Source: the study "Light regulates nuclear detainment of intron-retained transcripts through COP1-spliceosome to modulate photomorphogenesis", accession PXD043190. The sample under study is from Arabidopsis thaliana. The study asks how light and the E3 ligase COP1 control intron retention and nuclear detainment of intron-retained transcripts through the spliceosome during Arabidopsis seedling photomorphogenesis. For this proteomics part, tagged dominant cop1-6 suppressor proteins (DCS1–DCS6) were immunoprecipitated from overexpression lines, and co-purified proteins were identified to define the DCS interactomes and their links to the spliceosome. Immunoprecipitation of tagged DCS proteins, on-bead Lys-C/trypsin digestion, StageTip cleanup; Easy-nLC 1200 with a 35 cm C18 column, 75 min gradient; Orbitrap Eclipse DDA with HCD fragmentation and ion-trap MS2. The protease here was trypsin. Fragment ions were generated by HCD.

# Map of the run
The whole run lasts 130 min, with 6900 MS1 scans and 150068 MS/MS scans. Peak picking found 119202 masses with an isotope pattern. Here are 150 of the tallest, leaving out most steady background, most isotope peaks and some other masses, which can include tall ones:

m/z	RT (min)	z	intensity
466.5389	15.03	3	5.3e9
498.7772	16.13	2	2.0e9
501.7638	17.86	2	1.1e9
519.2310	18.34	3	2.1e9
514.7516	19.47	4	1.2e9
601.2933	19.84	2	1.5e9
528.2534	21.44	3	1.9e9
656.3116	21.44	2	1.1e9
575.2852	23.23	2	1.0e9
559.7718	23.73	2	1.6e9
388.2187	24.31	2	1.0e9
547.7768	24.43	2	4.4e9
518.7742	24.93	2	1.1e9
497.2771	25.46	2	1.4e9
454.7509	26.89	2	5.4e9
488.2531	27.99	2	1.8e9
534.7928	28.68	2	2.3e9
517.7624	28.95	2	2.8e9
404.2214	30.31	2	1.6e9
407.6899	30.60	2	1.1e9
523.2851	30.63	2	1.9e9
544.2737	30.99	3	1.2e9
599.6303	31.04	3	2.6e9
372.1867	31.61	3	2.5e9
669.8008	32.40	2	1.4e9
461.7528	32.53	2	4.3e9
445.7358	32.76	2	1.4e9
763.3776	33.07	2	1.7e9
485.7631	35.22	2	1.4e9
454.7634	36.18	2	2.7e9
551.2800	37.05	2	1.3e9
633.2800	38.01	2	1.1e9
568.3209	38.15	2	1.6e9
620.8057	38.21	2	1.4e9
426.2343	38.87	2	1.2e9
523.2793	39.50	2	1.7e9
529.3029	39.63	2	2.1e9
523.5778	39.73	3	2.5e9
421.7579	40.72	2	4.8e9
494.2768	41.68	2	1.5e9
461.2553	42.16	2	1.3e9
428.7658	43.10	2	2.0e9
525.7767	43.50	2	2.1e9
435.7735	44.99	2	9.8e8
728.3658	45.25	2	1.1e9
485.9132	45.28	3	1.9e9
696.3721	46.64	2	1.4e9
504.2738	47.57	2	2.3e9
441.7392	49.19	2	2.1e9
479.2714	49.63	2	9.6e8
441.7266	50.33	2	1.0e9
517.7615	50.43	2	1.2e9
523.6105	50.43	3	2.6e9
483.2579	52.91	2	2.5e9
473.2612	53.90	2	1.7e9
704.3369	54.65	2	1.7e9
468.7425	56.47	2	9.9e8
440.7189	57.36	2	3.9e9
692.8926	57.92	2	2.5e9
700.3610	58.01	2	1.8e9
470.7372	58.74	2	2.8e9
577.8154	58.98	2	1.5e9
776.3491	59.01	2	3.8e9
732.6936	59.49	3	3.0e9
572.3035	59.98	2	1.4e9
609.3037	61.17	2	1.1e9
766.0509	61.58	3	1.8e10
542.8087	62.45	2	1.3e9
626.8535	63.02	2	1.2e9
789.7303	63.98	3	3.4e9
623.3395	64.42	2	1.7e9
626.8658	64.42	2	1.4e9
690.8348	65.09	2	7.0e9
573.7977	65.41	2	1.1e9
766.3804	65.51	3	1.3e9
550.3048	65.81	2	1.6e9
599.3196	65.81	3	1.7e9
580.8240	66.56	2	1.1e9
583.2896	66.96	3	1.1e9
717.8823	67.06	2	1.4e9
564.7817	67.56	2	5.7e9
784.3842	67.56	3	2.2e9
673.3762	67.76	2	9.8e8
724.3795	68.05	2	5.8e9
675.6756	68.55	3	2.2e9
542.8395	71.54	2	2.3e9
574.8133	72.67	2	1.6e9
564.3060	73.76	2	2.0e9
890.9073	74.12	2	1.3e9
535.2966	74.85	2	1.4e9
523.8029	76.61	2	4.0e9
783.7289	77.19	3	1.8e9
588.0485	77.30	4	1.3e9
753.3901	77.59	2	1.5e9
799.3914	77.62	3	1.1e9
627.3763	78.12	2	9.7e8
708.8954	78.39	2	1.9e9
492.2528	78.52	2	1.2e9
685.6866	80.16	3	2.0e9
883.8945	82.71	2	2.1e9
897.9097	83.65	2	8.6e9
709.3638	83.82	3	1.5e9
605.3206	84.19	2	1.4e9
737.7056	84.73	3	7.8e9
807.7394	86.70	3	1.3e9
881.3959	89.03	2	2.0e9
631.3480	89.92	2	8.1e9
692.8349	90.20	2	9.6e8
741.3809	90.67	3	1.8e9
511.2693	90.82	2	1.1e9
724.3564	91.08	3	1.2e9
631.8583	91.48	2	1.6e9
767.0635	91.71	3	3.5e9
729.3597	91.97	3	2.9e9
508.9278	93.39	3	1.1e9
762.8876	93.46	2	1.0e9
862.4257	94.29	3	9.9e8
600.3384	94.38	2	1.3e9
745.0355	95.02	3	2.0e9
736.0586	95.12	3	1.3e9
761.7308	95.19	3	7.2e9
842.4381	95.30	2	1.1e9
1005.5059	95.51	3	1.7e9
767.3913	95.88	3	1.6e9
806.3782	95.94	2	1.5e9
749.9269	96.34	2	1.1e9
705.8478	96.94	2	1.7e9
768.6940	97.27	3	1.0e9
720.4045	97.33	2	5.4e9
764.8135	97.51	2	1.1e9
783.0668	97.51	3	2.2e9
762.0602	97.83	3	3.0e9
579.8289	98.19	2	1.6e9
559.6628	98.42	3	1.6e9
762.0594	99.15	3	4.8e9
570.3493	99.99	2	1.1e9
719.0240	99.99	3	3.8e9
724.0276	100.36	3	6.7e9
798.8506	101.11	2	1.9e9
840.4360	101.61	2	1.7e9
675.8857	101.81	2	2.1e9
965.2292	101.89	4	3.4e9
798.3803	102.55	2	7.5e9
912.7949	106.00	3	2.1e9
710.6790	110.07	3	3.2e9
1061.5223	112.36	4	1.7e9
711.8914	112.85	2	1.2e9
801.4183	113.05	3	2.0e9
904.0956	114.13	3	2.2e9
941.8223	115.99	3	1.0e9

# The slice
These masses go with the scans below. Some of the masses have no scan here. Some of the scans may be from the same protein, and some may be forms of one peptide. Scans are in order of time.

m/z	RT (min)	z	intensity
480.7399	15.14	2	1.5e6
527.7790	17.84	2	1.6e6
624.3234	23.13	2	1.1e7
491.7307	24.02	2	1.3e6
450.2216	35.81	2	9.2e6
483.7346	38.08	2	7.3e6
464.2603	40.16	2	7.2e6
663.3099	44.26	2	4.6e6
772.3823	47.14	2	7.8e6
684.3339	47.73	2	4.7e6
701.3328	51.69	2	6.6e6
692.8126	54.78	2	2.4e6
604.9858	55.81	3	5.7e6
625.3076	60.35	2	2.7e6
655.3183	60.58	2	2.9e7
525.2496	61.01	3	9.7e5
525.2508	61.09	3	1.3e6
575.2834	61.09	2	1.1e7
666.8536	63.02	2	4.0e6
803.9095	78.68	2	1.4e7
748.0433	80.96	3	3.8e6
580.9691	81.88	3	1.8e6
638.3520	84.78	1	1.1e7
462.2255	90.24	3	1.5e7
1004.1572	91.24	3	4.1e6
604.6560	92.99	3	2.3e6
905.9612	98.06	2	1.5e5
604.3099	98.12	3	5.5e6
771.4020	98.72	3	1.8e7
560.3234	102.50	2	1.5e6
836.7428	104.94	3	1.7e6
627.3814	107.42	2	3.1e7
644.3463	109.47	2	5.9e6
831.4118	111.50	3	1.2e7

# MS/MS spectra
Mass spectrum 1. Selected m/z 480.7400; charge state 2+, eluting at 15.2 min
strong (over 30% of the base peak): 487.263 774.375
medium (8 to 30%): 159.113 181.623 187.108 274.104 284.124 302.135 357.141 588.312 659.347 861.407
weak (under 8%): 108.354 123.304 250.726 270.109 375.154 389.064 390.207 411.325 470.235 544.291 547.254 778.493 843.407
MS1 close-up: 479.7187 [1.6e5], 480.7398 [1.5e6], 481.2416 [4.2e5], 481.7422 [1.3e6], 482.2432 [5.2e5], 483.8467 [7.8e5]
What each peak is: 487.263 y5, 774.375 y8, 861.407 y9, 659.347 y7, 588.312 y6, 159.113 a2, 187.108 b2, 302.135 b3, 284.124 b3-H2O, 274.104 SDA internal, 470.235 y5-NH3, 375.154 SDAT internal, 390.207 y4
Rank 1: VSDATPSAGR
Estimated probability: 0.99
From: hypothetical protein (AN1_LOCUS26742, A0A654GF01)

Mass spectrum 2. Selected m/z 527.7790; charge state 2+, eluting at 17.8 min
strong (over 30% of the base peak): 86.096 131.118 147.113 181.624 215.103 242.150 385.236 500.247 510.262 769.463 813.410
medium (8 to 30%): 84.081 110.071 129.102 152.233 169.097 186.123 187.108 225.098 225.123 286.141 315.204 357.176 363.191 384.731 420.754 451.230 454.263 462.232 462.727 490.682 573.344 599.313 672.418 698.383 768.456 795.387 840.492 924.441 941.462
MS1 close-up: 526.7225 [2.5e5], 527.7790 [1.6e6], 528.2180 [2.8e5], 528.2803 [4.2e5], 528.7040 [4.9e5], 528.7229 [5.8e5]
What each peak is: 86.096 immonium L/I, 813.410 y7, 215.103 DV internal, 500.247 y4, 147.113 y1, 242.150 b2, 110.071 immonium H, 698.383 y6, 462.727 y8-NH3^2+, 599.313 y5, 357.176 b3, 462.232 y8-H2O^2+, 225.123 b2-NH3, 363.191 y3, 187.108 DV-CO internal, 84.081 immonium K-NH3, 129.102 y1-H2O, 451.230 DVVH internal, 924.441 y8-NH3, 941.462 y8, 225.098 HS internal
Rank 1: LQDVVHSEK
Estimated probability: 0.99
From: Cyclin-dependent kinase A-1 (CDKA-1, P24100)

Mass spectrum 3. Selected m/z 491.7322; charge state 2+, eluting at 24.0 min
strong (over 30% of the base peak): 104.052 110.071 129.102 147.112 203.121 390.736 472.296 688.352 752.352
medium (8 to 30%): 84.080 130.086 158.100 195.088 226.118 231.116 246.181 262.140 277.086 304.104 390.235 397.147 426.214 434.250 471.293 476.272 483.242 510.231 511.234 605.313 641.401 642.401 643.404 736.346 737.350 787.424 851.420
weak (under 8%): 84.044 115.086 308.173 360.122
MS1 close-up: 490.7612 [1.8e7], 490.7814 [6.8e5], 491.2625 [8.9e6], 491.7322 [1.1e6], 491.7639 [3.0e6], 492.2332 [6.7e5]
What each peak is: 203.121 a2, 147.112 y1, 752.352 y6, 688.352 y6-CH4SO, 104.052 immonium M, 129.102 y1-H2O, 130.086 y1-NH3, 84.080 immonium K-NH3, 262.140 y2, 231.116 b2, 851.420 y7, 476.272 y4, 787.424 y7-CH4SO, 605.313 y5, 426.214 y7^2+, 84.044 immonium E-H2O
Rank 1: MVM(+15.99)ETIDK
Estimated probability: 0.99
From: hypothetical protein (AN1_LOCUS26742, A0A654GF01)
Probably co-isolated: DSHGIPQVK [z=2] - 246.181 y2, 397.147 b4, 471.293 y4, 510.231 b5, 641.401 y6

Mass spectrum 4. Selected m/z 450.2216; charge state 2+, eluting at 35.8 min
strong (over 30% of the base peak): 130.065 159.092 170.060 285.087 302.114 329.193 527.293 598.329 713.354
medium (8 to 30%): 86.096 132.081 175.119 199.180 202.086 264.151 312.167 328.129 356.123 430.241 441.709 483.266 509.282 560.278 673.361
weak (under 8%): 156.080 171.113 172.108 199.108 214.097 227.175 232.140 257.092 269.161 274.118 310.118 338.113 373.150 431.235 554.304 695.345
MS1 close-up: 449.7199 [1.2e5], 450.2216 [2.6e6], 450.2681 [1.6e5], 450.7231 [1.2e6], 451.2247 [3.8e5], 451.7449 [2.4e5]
What each peak is: 527.293 y5, 598.329 y6, 159.092 immonium W, 713.354 y7, 329.193 y3, 302.114 b2, 312.167 y3-NH3, 430.241 y4, 264.151 y5^2+, 175.119 y1, 509.282 y5-H2O, 441.709 parent-NH3^2+, 274.118 a2, 199.108 PT internal, 171.113 PT-CO internal, 373.150 b3, 232.140 y2, 695.345 y7-H2O
Rank 1: WDAPTPGR
Estimated probability: 0.99
From: hypothetical protein (AN1_LOCUS26742, A0A654GF01)

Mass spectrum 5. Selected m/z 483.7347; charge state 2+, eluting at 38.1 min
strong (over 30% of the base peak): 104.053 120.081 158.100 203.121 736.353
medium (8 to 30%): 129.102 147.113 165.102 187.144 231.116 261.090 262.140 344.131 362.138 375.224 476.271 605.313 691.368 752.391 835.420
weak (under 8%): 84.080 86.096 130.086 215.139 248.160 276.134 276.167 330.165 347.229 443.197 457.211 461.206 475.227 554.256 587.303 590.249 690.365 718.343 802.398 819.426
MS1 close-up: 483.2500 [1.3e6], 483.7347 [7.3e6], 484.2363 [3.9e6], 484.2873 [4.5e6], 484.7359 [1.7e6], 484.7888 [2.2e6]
Relative to scan 3, the neutral mass is about 16.00 Da lighter. The peaks in common include that scan's b2, y1, y2, y4 and y5. Moved by the same mass: that scan's y6 to 736.353, y7 to 835.420.
What each peak is: 203.121 a2, 736.353 y6, 104.053 immonium M, 262.140 y2, 231.116 b2, 835.420 y7, 187.144 TI-CO internal, 476.271 y4, 362.138 MET internal, 605.313 y5, 375.224 y3, 147.113 y1, 261.090 ME internal, 129.102 y1-H2O, 215.139 TI internal, 86.096 immonium L/I, 587.303 y5-H2O, 84.080 immonium K-NH3, 330.165 TID internal, 130.086 y1-NH3, 461.206 VMET internal, 718.343 y6-H2O, 475.227 parent-NH3^2+
Rank 1: MVMETIDK
Estimated probability: 0.99
From: hypothetical protein (AN1_LOCUS26742, A0A654GF01)

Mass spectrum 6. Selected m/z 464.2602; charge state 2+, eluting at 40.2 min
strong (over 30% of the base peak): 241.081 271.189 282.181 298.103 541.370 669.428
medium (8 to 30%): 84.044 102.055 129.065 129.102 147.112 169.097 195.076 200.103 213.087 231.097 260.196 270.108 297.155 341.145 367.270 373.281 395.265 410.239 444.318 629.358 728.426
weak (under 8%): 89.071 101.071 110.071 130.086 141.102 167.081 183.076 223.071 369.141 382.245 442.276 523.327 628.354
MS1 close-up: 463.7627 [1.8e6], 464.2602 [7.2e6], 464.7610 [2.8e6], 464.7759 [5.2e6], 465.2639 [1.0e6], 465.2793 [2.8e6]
What each peak is: 541.370 y5, 282.181 PAL internal, 241.081 b2-H2O, 271.189 y5^2+, 298.103 b3-H2O, 669.428 y7, 84.044 immonium E-H2O, 169.097 AP internal, 231.097 a2, 260.196 y2, 102.055 a1, 373.281 y3, 147.112 y1, 395.265 PALL internal, 444.318 y4, 129.102 y1-H2O, 129.065 GA internal, 297.155 GAPA internal, 369.141 b4-H2O, 141.102 AP-CO internal, 101.071 GA-CO internal, 130.086 y1-NH3
Rank 1: EEGAPALLK
Estimated probability: 0.99
From: S-adenosylmethionine carrier 1, chloroplastic/mitochondrial (SAMC1, Q94AG6)

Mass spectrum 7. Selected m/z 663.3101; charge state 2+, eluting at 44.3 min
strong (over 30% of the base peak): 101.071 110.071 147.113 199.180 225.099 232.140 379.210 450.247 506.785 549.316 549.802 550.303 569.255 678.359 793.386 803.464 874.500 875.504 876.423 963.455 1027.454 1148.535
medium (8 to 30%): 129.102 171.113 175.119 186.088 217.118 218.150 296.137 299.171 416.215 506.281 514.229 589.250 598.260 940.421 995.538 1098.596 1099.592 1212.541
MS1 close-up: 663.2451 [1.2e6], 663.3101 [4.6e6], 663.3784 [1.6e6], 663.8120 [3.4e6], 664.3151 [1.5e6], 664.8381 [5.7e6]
What each peak is: 963.455 y9-CH4SO, 450.247 y4, 1027.454 y9, 793.386 y7, 549.316 y5, 569.255 y10-H2O^2+, 379.210 y3, 678.359 y6, 232.140 y2, 101.071 immonium Q, 1148.535 y11-CH4SO, 876.423 y8-CH4SO, 940.421 y8, 1212.541 y11, 171.113 b2, 175.119 y1, 299.171 b3, 598.260 y11-NH3^2+, 186.088 GQ internal, 514.229 y9^2+
Rank 1: IGQSM(+15.99)DEVAFGR
Estimated probability: 0.99
From: hypothetical protein (AT9943_LOCUS21057, A0A7G2FHN1)

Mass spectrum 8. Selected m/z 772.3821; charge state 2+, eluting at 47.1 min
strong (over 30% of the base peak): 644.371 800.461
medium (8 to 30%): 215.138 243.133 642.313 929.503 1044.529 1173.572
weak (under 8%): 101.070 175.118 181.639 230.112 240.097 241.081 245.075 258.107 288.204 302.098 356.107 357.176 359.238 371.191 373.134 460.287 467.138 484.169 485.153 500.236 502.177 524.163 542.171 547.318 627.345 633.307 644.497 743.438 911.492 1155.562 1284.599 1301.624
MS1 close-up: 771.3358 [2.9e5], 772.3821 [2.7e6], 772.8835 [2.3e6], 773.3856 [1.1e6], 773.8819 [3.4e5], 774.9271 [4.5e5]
What each peak is: 644.371 y6, 800.461 y8, 1044.529 y10, 1173.572 y11, 929.503 y9, 642.313 y12-H2O^2+, 215.138 a2, 243.133 b2, 258.107 EQ internal, 743.438 y7, 371.191 b3, 175.118 y1, 240.097 EQ-H2O internal, 101.070 immonium Q, 1301.624 y12, 302.098 DEG internal, 245.075 ED internal, 1284.599 y12-NH3, 627.345 y6-NH3, 373.134 QED internal, 1155.562 y11-H2O, 911.492 y9-H2O, 359.238 y3, 500.236 b4, 357.176 PSTA internal, 502.177 EQED internal, 230.112 EQ-CO internal, 547.318 y5, 460.287 y4, 288.204 y2
Rank 1: LEQEDEGVPSTAIR
Estimated probability: 0.99
From: Cyclin-dependent kinase A-1 (CDKA-1, P24100)

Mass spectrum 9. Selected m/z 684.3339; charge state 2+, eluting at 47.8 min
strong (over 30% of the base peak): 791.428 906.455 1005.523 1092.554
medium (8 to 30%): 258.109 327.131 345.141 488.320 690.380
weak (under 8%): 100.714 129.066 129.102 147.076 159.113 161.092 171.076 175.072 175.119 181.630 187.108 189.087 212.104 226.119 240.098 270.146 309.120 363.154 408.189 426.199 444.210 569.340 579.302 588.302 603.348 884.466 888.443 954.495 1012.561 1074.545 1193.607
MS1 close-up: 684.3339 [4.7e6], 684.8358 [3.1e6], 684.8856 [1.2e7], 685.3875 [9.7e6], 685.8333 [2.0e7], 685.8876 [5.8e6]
What each peak is: 906.455 y8, 791.428 y7, 1092.554 y10, 1005.523 y9, 345.141 b4-H2O, 690.380 y6, 258.109 b3-H2O, 488.320 y4, 171.076 ST-H2O internal, 175.119 y1, 888.443 y8-H2O, 175.072 b2, 1193.607 y11, 603.348 y5, 189.087 ST internal, 147.076 a2, 444.210 b5-H2O, 588.302 y11-H2O^2+, 161.092 ST-CO internal, 159.113 SV-CO internal, 1074.545 y10-H2O, 363.154 b4, 187.108 SV internal
Rank 1: SSTSVDTSDSLLR
Estimated probability: 0.99
From: hypothetical protein (AT9943_LOCUS21057, A0A7G2FHN1)

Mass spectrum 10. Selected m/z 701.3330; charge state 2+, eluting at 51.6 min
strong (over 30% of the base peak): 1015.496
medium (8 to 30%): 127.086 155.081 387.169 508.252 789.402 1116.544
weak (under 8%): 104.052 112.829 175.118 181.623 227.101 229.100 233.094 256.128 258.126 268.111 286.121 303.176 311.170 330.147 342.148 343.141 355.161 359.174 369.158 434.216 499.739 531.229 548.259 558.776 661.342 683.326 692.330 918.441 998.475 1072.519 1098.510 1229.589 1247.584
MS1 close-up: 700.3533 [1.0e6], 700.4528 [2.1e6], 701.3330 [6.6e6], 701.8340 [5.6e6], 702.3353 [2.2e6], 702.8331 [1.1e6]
What each peak is: 1015.496 y8, 155.081 b2, 1116.544 y9, 127.086 a2, 789.402 y6, 508.252 y8^2+, 387.169 b4, 1247.584 y10, 369.158 b4-H2O, 104.052 immonium M, 918.441 y7, 268.111 b3-H2O, 661.342 y5, 548.259 y4, 286.121 b3, 998.475 y8-NH3, 692.330 parent-H2O^2+, 175.118 y1, 359.174 a4, 558.776 y9^2+, 355.161 PEQ internal, 227.101 PE internal, 330.147 PMT internal, 434.216 y3, 258.126 a3, 303.176 y2, 229.100 PM internal, 233.094 MT internal, 499.739 y8-NH3^2+, 531.229 y4-NH3
Rank 1: GPMTPEQLNMQR
Estimated probability: 0.99
From: hypothetical protein (AN1_LOCUS26742, A0A654GF01)

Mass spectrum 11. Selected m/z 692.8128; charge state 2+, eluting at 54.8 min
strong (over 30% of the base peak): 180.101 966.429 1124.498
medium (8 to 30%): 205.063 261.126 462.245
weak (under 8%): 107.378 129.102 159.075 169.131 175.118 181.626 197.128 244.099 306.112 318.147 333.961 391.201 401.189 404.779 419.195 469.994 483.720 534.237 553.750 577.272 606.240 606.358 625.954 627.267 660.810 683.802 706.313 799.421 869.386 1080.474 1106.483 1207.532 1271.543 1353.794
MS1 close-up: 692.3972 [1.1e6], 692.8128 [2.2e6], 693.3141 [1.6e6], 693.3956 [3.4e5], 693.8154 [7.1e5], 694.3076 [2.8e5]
What each peak is: 966.429 y7, 1124.498 y9, 261.126 b2, 205.063 M(+15.99)G internal, 462.245 y3, 318.147 b3, 419.195 b4, 1106.483 y9-H2O, 197.128 b2-CH4SO, 660.810 parent-CH4SO^2+, 175.118 y1, 706.313 y5, 577.272 y4, 401.189 b4-H2O, 483.720 y7^2+, 627.267 y10-H2O^2+, 306.112 M(+15.99)GT internal, 1207.532 y10-CH4SO, 1271.543 y10, 553.750 y9-H2O^2+, 534.237 y8^2+, 683.802 parent-H2O^2+, 606.240 PYEDT internal, 391.201 a4, 159.075 GT internal
Rank 1: IM(+15.99)GTPYEDTWR
Estimated probability: 0.99
From: Cyclin-dependent kinase A-1 (CDKA-1, P24100)

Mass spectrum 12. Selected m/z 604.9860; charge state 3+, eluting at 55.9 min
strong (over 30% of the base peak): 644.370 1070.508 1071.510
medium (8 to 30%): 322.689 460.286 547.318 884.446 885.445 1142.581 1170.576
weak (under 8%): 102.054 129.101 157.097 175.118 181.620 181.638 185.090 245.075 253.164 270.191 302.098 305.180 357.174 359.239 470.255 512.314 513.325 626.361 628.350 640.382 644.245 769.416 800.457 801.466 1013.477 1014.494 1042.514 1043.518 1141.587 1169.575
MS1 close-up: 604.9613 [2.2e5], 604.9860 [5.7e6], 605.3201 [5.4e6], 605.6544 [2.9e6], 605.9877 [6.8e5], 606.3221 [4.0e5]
Relative to scan 8, the neutral mass is about 269.19 Da heavier. The peaks in common include scan 8's y1, y3, y4, y5, y6 and y8. Shifted by that mass: scan 8's b2 to 512.314 (b4 here), b3 to 640.382 (b5 here), b4 to 769.416 (b6 here).
What each peak is: 644.370 y6, 1070.508 b9, 322.689 y6^2+, 547.318 y5, 885.445 b7 isotope, 884.446 b7, 460.286 y4, 1169.575 b10, 1141.587 a10, 175.118 y1, 512.314 b4, 769.416 b6, 640.382 b5, 1013.477 b8, 626.361 y6-H2O, 357.174 PSTA internal, 253.164 b2-NH3, 245.075 ED internal, 129.101 GV-CO internal, 270.191 b2, 302.098 DEG internal, 1042.514 a9, 359.239 y3, 157.097 GV internal, 102.054 immonium E, 185.090 PS internal, 800.457 y8
Rank 1: IRLEQEDEGVPSTAIR
Estimated probability: 0.99
From: Cyclin-dependent kinase A-1 (CDKA-1, P24100)

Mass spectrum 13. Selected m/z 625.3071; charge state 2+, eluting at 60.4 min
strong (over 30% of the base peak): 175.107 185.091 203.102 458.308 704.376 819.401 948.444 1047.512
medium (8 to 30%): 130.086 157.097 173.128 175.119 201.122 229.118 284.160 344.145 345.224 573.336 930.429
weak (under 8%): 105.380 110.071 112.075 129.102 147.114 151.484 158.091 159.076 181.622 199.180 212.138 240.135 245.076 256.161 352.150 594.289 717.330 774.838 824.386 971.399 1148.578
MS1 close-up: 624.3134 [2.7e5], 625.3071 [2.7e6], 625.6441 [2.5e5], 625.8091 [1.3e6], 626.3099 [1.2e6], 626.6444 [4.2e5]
What each peak is: 948.444 y8, 819.401 y7, 1047.512 y9, 458.308 y4, 185.091 b2-H2O, 704.376 y6, 175.107 a2, 203.102 b2, 284.160 b3-H2O, 573.336 y5, 201.122 TV internal, 930.429 y8-H2O, 345.224 y3, 229.118 VE internal, 173.128 TV-CO internal, 344.145 VED internal, 175.119 y1, 245.076 ED internal, 158.091 y1-NH3
Rank 1: TTVEDMDLAVR
Estimated probability: 0.50
Also possible: TTVEDMDIAVR 0.50
These differ only by I and L, which have the same mass.
From: Probable xyloglucan glycosyltransferase 6 (CSLC6, Q9SRT3) (or a close relative)

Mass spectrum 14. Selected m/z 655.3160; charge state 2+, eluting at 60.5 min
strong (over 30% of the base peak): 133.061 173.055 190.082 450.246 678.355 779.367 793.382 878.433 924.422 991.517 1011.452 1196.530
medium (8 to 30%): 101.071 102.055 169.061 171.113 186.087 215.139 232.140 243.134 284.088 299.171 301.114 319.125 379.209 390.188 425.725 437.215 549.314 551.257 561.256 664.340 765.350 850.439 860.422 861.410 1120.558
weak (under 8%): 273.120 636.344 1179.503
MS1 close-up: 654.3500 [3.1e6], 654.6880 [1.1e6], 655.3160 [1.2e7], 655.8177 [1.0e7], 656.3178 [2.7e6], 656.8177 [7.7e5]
Against scan 7, this peptide measures about 15.99 Da lighter. The peaks in common include that scan's b2, b3, y2, y3, y4, y5, y6 and y7. Moved by the same mass: that scan's y8 to 924.422, y9 to 1011.452, y11 to 1196.530.
What each peak is: 1011.452 y9, 793.382 y7, 924.422 y8, 1196.530 y11, 450.246 y4, 678.355 y6, 549.314 y5, 561.256 y10-H2O^2+, 379.209 y3, 101.071 immonium Q, 232.140 y2, 299.171 b3, 186.087 GQ internal, 171.113 b2, 102.055 immonium E, 273.120 GQS internal, 1179.503 y11-NH3
Rank 1: IGQSMDEVAFGR
Estimated probability: 0.99
From: hypothetical protein (AT9943_LOCUS21057, A0A7G2FHN1)

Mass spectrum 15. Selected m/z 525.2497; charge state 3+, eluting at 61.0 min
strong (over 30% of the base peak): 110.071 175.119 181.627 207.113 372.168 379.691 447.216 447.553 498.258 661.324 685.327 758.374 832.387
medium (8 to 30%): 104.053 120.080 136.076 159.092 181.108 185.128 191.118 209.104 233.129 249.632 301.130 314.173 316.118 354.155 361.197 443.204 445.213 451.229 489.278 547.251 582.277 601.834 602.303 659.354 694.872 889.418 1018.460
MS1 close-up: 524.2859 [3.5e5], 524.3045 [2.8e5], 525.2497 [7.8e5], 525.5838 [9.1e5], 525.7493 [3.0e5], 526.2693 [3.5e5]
What each peak is: 758.374 y5, 110.071 immonium H, 498.258 y3, 447.553 y10^3+ isotope, 372.168 b3, 379.691 y5^2+, 661.324 y4, 685.327 b6, 447.216 y10^3+, 175.119 y1, 207.113 a2, 361.197 y2, 136.076 immonium Y, 443.204 b4, 249.632 y3^2+, 159.092 immonium W, 445.213 y6^2+, 104.053 immonium M, 1018.460 y7, 314.173 ALE internal, 451.229 HALE internal, 889.418 y6, 301.130 YH internal, 185.128 AL internal, 209.104 HA internal, 181.108 HA-CO internal, 354.155 b3-H2O
Rank 1: AYHALEMPYHWR
Estimated probability: 0.99
From: 1,8-cineole synthase 1, chloroplastic (TPS27, P0DI76)

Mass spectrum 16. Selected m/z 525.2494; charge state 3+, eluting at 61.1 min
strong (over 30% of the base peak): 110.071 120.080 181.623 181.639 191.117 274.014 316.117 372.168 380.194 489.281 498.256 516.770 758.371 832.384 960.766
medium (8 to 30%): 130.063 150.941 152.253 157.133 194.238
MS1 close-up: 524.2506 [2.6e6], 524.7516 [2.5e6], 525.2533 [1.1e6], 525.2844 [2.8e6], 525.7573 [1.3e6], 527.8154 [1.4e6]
Same precursor as scan 15 and at about the same time. Recurring here: that scan's b3, y3 and y5.
What each peak is: 758.371 y5, 110.071 immonium H, 498.256 y3, 372.168 b3
Rank 1: AYHALEMPYHWR
Estimated probability: 0.90
From: 1,8-cineole synthase 1, chloroplastic (TPS27, P0DI76)

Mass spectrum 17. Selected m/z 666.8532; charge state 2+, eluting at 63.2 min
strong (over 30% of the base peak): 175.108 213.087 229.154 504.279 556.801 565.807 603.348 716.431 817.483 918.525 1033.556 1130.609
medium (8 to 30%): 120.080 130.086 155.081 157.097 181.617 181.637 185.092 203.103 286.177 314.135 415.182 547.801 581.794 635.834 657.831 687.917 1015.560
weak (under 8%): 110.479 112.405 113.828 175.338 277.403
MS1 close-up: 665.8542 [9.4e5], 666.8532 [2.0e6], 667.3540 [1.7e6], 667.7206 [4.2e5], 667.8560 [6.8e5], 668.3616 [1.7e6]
What each peak is: 1130.609 y10, 565.807 y10^2+, 918.525 y8, 603.348 y5, 1033.556 y9, 716.431 y6, 213.087 PD internal, 817.483 y7, 556.801 y10-H2O^2+, 504.279 y4, 175.108 a2, 314.135 TPD internal, 203.103 b2, 185.092 b2-H2O, 415.182 b4
Rank 1: TTPDTTLVELSR
Estimated probability: 0.99
From: 1,8-cineole synthase 1, chloroplastic (TPS27, P0DI76)

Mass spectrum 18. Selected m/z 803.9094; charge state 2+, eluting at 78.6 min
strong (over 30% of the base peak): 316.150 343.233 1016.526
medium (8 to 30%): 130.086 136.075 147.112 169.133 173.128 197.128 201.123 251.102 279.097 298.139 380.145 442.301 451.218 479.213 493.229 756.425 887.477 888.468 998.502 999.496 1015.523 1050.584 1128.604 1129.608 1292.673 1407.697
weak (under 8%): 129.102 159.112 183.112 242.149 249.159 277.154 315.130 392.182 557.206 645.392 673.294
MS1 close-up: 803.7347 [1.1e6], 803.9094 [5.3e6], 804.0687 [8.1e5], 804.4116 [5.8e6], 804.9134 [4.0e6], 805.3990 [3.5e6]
What each peak is: no assignments
Rank 1: unassigned

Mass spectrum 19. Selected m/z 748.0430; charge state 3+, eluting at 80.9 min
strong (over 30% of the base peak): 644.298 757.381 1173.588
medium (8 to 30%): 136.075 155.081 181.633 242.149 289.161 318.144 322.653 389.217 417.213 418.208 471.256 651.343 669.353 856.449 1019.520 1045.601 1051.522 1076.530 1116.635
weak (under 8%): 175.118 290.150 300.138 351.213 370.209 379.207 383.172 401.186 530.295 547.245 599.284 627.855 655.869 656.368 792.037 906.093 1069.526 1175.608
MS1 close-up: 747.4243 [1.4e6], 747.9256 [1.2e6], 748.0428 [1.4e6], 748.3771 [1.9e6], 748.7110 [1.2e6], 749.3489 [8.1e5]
What each peak is: 644.298 y5, 1173.588 y10, 757.381 y6, 856.449 y7, 318.144 PGY internal, 322.653 y5^2+, 417.213 PGYV internal, 242.149 b2, 418.208 y3, 136.075 immonium Y, 1076.530 y9, 289.161 y2, 471.256 b4, 155.081 PG internal, 1051.522 b10-H2O, 651.343 b6-H2O, 1019.520 y8, 669.353 b6, 300.138 PMA internal, 599.284 PTPMAT internal, 1069.526 b10, 175.118 y1, 530.295 PGYVI internal, 547.245 y4, 370.209 b3, 401.186 TPMA internal
Rank 1: LQQTPTPMATPGYVIPEENR
Estimated probability: 0.99
From: hypothetical protein (AN1_LOCUS26742, A0A654GF01)

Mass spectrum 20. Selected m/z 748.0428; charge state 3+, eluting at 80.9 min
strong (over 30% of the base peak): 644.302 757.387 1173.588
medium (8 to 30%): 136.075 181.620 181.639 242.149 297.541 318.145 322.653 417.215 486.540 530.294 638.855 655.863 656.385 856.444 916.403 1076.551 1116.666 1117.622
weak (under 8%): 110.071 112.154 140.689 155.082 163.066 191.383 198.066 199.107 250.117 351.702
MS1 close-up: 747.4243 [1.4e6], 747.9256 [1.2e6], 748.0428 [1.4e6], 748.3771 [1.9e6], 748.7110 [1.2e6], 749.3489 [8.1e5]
Same precursor as scan 19 and at about the same time. Shared peaks include scan 19's b2, y5, y5^2+, y6, y7, y9 and y10.
What each peak is: 644.302 y5, 1173.588 y10, 757.387 y6, 318.145 PGY internal, 322.653 y5^2+, 417.215 PGYV internal, 856.444 y7, 1076.551 y9, 242.149 b2, 530.294 PGYVI internal, 136.075 immonium Y, 199.107 TP internal, 155.082 PG internal
Rank 1: LQQTPTPMATPGYVIPEENR
Estimated probability: 0.90
From: hypothetical protein (AN1_LOCUS26742, A0A654GF01)

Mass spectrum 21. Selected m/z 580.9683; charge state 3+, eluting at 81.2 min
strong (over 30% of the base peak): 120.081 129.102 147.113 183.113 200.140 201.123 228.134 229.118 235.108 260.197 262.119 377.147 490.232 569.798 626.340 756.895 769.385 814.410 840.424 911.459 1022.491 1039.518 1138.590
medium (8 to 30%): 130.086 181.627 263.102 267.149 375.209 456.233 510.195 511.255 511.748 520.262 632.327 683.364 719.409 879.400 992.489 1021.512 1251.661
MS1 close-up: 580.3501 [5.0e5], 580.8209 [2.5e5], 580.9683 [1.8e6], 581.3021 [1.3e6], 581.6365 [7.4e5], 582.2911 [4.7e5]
What each peak is: 120.081 immonium F, 911.459 y8, 262.119 FN internal, 1138.590 y10, 260.197 y2, 1039.518 y9, 229.118 b2, 201.123 a2, 377.147 DFN internal, 840.424 y7, 1022.491 y9-NH3, 490.232 b4, 569.798 y10^2+, 769.385 y6, 814.410 y14^2+, 228.134 NI internal, 147.113 y1, 626.340 y11^2+, 235.108 DF-CO internal, 129.102 y1-H2O, 756.895 y13^2+, 200.140 NI-CO internal, 632.327 y5, 683.364 y12^2+, 511.255 y9-H2O^2+, 510.195 HQED internal, 511.748 y9-NH3^2+, 456.233 y8^2+, 263.102 DF internal, 1021.512 y9-H2O, 1251.661 y11, 520.262 y9^2+, 130.086 y1-NH3
Rank 1: IDFNIVQAAHQEDLK
Estimated probability: 0.99
From: 1,8-cineole synthase 1, chloroplastic (TPS27, P0DI76)

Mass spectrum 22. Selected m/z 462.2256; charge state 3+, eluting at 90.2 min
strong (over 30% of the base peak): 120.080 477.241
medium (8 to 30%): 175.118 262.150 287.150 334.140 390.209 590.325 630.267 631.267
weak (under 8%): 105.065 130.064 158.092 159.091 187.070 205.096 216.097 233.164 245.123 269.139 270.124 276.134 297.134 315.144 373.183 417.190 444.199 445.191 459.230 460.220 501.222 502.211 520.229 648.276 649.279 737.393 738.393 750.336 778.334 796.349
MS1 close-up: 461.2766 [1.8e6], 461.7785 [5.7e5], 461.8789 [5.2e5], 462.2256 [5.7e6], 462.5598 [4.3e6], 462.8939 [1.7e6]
What each peak is: no assignments
Rank 1: no peptide assigned

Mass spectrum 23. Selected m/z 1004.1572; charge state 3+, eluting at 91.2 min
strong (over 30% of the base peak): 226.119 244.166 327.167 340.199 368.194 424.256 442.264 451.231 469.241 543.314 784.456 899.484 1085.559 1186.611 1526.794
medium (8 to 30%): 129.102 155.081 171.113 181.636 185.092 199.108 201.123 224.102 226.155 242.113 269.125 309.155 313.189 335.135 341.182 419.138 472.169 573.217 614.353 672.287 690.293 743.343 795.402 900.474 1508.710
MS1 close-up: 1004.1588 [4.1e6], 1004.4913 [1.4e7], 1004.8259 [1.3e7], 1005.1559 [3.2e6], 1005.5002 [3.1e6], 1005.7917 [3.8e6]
What each peak is: 244.166 y2, 469.241 PGGGVT internal, 1526.794 y15, 368.194 PGGGV internal, 1186.611 y11, 784.456 y8, 442.264 y4, 1085.559 y10, 327.167 ATPG internal, 424.256 y4-H2O, 226.119 PGA internal, 899.484 y9, 543.314 y5, 672.287 b7-H2O, 155.081 PG internal, 269.125 PGGG internal, 199.108 TP internal, 242.113 PSG internal, 341.182 PSGV internal, 129.102 y1-H2O, 690.293 b7, 226.155 y2-H2O, 171.113 GL internal, 614.353 y6, 201.123 b2, 419.138 TDSD internal, 185.092 PS internal, 224.102 PSG-H2O internal
Rank 1: VTDSDATPGGGVTPGATPSGVTWDGLATPTPK
Estimated probability: 0.90
From: hypothetical protein (AN1_LOCUS26742, A0A654GF01)

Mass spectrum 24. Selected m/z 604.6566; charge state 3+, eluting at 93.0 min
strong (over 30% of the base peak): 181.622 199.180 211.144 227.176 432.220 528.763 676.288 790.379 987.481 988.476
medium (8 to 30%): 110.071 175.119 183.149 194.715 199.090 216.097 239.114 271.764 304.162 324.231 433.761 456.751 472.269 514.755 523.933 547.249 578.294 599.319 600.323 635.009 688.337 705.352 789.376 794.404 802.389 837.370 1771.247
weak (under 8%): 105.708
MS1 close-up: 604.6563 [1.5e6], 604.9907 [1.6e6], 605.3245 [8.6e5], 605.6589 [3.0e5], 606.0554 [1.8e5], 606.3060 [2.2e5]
What each peak is: 199.180 a2, 227.176 b2, 676.288 y5, 432.220 y3, 987.481 y8, 304.162 y2, 789.376 y6, 175.119 y1, 547.249 y4, 599.319 PLLM(+15.99)Q internal, 324.231 b3, 688.337 y11^2+
Rank 1: ILPLLM(+15.99)QPTLEDQER
Estimated probability: 0.99
From: hypothetical protein (AN1_LOCUS26742, A0A654GF01)

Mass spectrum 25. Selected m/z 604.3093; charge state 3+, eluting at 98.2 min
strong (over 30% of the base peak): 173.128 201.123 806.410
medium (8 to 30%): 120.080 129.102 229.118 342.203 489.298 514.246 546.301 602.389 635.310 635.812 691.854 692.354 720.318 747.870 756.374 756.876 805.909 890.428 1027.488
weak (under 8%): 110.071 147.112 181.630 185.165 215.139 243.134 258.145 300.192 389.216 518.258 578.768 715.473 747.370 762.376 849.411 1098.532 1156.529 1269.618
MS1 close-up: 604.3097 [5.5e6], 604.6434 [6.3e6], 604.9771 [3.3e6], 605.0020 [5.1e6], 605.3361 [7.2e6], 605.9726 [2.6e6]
What each peak is: 173.128 a2, 201.123 b2, 806.410 y14^2+ isotope, 805.909 y14^2+, 890.428 y8, 756.876 y13^2+ isotope, 1027.488 y9, 229.118 VE internal, 756.374 y13^2+, 514.246 y9^2+, 692.354 y12^2+ isotope, 691.854 y12^2+, 747.870 y13-NH3^2+, 635.812 y11^2+ isotope, 635.310 y11^2+, 342.203 LVE internal, 720.318 y6, 129.102 y1-H2O, 1156.529 y10, 243.134 EI internal, 747.370 y13-H2O^2+, 147.112 y1, 258.145 y2-NH3, 518.258 y4, 110.071 immonium H, 215.139 EI-CO internal, 300.192 b3, 578.768 y10^2+, 389.216 y3, 1269.618 y11
Rank 1: SLVEIIEHGLSDENQK
Estimated probability: 0.99
From: hypothetical protein (AN1_LOCUS26742, A0A654GF01)

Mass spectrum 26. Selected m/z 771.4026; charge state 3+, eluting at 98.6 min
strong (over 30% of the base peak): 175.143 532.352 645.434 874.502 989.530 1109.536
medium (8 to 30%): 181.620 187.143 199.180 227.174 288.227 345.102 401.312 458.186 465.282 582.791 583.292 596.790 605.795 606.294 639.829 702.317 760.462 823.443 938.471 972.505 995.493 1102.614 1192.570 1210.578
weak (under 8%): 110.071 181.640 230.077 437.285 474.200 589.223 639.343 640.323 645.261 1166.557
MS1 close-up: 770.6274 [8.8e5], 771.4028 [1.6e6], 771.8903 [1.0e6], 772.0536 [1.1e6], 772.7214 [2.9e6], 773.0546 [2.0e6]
What each peak is: no assignments
Rank 1: no reliable match

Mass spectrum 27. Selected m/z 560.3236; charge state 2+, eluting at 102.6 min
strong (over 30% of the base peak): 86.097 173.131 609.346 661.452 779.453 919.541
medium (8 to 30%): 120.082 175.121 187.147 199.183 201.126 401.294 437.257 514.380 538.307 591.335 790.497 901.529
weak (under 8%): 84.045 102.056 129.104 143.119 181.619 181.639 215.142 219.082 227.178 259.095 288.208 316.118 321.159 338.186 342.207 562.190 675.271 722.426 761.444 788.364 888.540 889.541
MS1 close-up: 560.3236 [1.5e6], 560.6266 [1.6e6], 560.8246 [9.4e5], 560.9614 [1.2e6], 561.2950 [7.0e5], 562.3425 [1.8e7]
What each peak is: 173.131 a2, 86.097 immonium L/I, 919.541 y7, 661.452 y5, 790.497 y6, 201.126 b2, 514.380 y4, 175.121 y1, 401.294 y3, 199.183 LL-CO internal, 120.082 immonium F, 901.529 y7-H2O, 288.208 y2, 102.056 immonium E, 259.095 EE internal, 227.178 LL internal, 84.045 immonium E-H2O
Rank 1: SIEEFLLLR
Estimated probability: 0.99
From: Protein DJ-1 homolog C (DJ1C, Q8VY09)

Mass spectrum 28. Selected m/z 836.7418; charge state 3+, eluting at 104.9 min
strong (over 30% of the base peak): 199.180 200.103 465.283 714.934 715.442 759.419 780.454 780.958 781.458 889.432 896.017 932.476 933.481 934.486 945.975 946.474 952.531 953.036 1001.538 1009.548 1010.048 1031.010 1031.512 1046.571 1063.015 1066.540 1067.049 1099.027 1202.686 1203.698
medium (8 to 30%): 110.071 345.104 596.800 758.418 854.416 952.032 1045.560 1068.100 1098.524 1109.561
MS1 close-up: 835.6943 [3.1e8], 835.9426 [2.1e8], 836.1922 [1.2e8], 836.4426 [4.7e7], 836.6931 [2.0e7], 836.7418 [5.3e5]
What each peak is: 1031.512 y18-CH4SO^2+ isotope, 889.432 y15^2+, 1099.027 y19^2+ isotope, 1031.010 y18-CH4SO^2+, 946.474 y16^2+ isotope, 200.103 b3, 1063.015 y18^2+, 945.975 y16^2+, 1098.524 y19^2+
Rank 1: AAGLASM(+15.99)IAAMRPDIDNIDEYVR
Estimated probability: 0.60
From: hypothetical protein (AN1_LOCUS26742, A0A654GF01), if the peptide is right

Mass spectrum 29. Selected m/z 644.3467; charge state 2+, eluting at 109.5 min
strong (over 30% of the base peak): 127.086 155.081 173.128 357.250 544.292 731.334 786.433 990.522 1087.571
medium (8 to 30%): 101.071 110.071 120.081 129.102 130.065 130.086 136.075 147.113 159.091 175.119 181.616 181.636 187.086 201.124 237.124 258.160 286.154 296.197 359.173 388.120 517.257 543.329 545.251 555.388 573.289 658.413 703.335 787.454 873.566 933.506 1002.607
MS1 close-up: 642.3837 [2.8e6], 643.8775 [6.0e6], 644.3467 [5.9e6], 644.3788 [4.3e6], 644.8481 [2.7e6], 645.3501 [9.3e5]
What each peak is: 544.292 y9^2+, 173.128 a2, 357.250 y3, 990.522 y8, 1087.571 y9, 127.086 PG-CO internal, 155.081 PG internal, 786.433 y6, 731.334 PGFGWW internal, 147.113 y1, 933.506 y7, 129.102 y1-H2O, 543.329 y4, 120.081 immonium F, 159.091 immonium W, 545.251 PGFGW internal, 201.124 b2, 359.173 PGFG internal, 130.086 y1-NH3
Rank 1: TVPGFGWWPIK
Estimated probability: 0.99
From: hypothetical protein (AT9943_LOCUS21057, A0A7G2FHN1)

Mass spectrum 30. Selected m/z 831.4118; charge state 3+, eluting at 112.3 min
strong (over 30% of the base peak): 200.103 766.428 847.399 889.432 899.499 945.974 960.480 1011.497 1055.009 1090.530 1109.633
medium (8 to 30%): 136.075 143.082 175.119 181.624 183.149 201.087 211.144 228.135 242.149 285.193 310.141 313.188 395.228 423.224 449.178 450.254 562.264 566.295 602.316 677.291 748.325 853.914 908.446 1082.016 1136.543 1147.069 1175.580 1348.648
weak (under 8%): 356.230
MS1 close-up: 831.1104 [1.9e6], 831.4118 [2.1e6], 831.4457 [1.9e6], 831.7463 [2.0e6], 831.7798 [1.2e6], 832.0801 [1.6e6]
What each peak is: 1090.530 y19^2+, 1055.009 y18^2+, 945.974 y16^2+, 889.432 y15^2+, 1011.497 y17^2+, 200.103 b3, 566.295 y4, 1175.580 y21^2+, 285.193 a4, 853.914 y14^2+, 175.119 y1, 313.188 b4, 1082.016 y19-NH3^2+, 908.446 y7, 242.149 AGL internal, 143.082 b2, 1348.648 y11, 1147.069 y20^2+, 136.075 immonium Y, 228.135 NI internal
Rank 1: AAGLASMIAAMRPDIDNIDEYVR
Estimated probability: 0.99
From: hypothetical protein (AN1_LOCUS26742, A0A654GF01)

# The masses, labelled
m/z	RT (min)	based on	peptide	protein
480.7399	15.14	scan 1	VSDATPSAGR	hypothetical protein (A0A654GF01)
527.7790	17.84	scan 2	LQDVVHSEK	CDKA-1
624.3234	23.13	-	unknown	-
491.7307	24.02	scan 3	MVM(+15.99)ETIDK	hypothetical protein (A0A654GF01)
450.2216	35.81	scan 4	WDAPTPGR	hypothetical protein (A0A654GF01)
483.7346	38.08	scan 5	MVMETIDK	hypothetical protein (A0A654GF01)
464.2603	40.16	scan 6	EEGAPALLK	SAMC1
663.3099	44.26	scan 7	IGQSM(+15.99)DEVAFGR	hypothetical protein (A0A7G2FHN1)
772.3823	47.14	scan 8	LEQEDEGVPSTAIR	CDKA-1
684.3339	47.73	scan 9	SSTSVDTSDSLLR	hypothetical protein (A0A7G2FHN1)
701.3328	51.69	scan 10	GPMTPEQLNMQR	hypothetical protein (A0A654GF01)
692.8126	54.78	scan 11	IM(+15.99)GTPYEDTWR	CDKA-1
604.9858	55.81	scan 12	IRLEQEDEGVPSTAIR	CDKA-1
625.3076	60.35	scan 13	TTVEDMDLAVR (I or L uncertain)	CSLC6 (or a close relative)
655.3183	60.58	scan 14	IGQSMDEVAFGR	hypothetical protein (A0A7G2FHN1)
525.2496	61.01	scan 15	AYHALEMPYHWR	TPS27
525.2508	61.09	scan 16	AYHALEMPYHWR	TPS27
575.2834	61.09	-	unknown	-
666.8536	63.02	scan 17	TTPDTTLVELSR	TPS27
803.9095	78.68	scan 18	unknown	-
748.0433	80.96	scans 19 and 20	LQQTPTPMATPGYVIPEENR	hypothetical protein (A0A654GF01)
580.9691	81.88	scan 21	IDFNIVQAAHQEDLK	TPS27
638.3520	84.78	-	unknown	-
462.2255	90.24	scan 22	unknown	-
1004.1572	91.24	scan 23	VTDSDATPGGGVTPGATPSGVTWDGLATPTPK	hypothetical protein (A0A654GF01)
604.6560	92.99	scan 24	ILPLLM(+15.99)QPTLEDQER	hypothetical protein (A0A654GF01)
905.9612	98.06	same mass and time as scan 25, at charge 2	SLVEIIEHGLSDENQK	hypothetical protein (A0A654GF01)
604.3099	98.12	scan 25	SLVEIIEHGLSDENQK	hypothetical protein (A0A654GF01)
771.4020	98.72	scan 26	unknown	-
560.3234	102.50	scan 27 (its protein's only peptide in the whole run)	SIEEFLLLR	DJ1C (rests on one peptide)
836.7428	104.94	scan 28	AAGLASM(+15.99)IAAMRPDIDNIDEYVR (uncertain)	hypothetical protein (A0A654GF01), if the peptide is right
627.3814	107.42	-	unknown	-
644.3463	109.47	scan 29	TVPGFGWWPIK	hypothetical protein (A0A7G2FHN1)
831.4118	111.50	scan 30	AAGLASMIAAMRPDIDNIDEYVR	hypothetical protein (A0A654GF01)

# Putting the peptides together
- Scans 1, 3, 4, 5, 10, 19, 20, 23, 24, 25 and 30: 9 peptides of hypothetical protein (AN1_LOCUS26742, A0A654GF01). These scans cover residues 227-244, 257-288, 340-351, 396-415, 500-514, 568-590, 650-665 and 832-839 of its 1270 residues. Scan 28 may belong here too.
- Scans 2, 8, 11 and 12: 4 peptides of Cyclin-dependent kinase A-1 (CDKA-1, P24100). These scans cover residues 35-50, 66-74 and 219-229 of its 294 residues.
- Scans 7, 9, 14 and 29: 3 peptides of hypothetical protein (AT9943_LOCUS21057, A0A7G2FHN1). These scans cover residues 95-105, 123-134 and 139-151 of its 273 residues.
- Scans 15, 16, 17 and 21: 3 peptides of 1,8-cineole synthase 1, chloroplastic (TPS27, P0DI76). These scans cover residues 36-47, 232-243 and 272-286 of its 600 residues.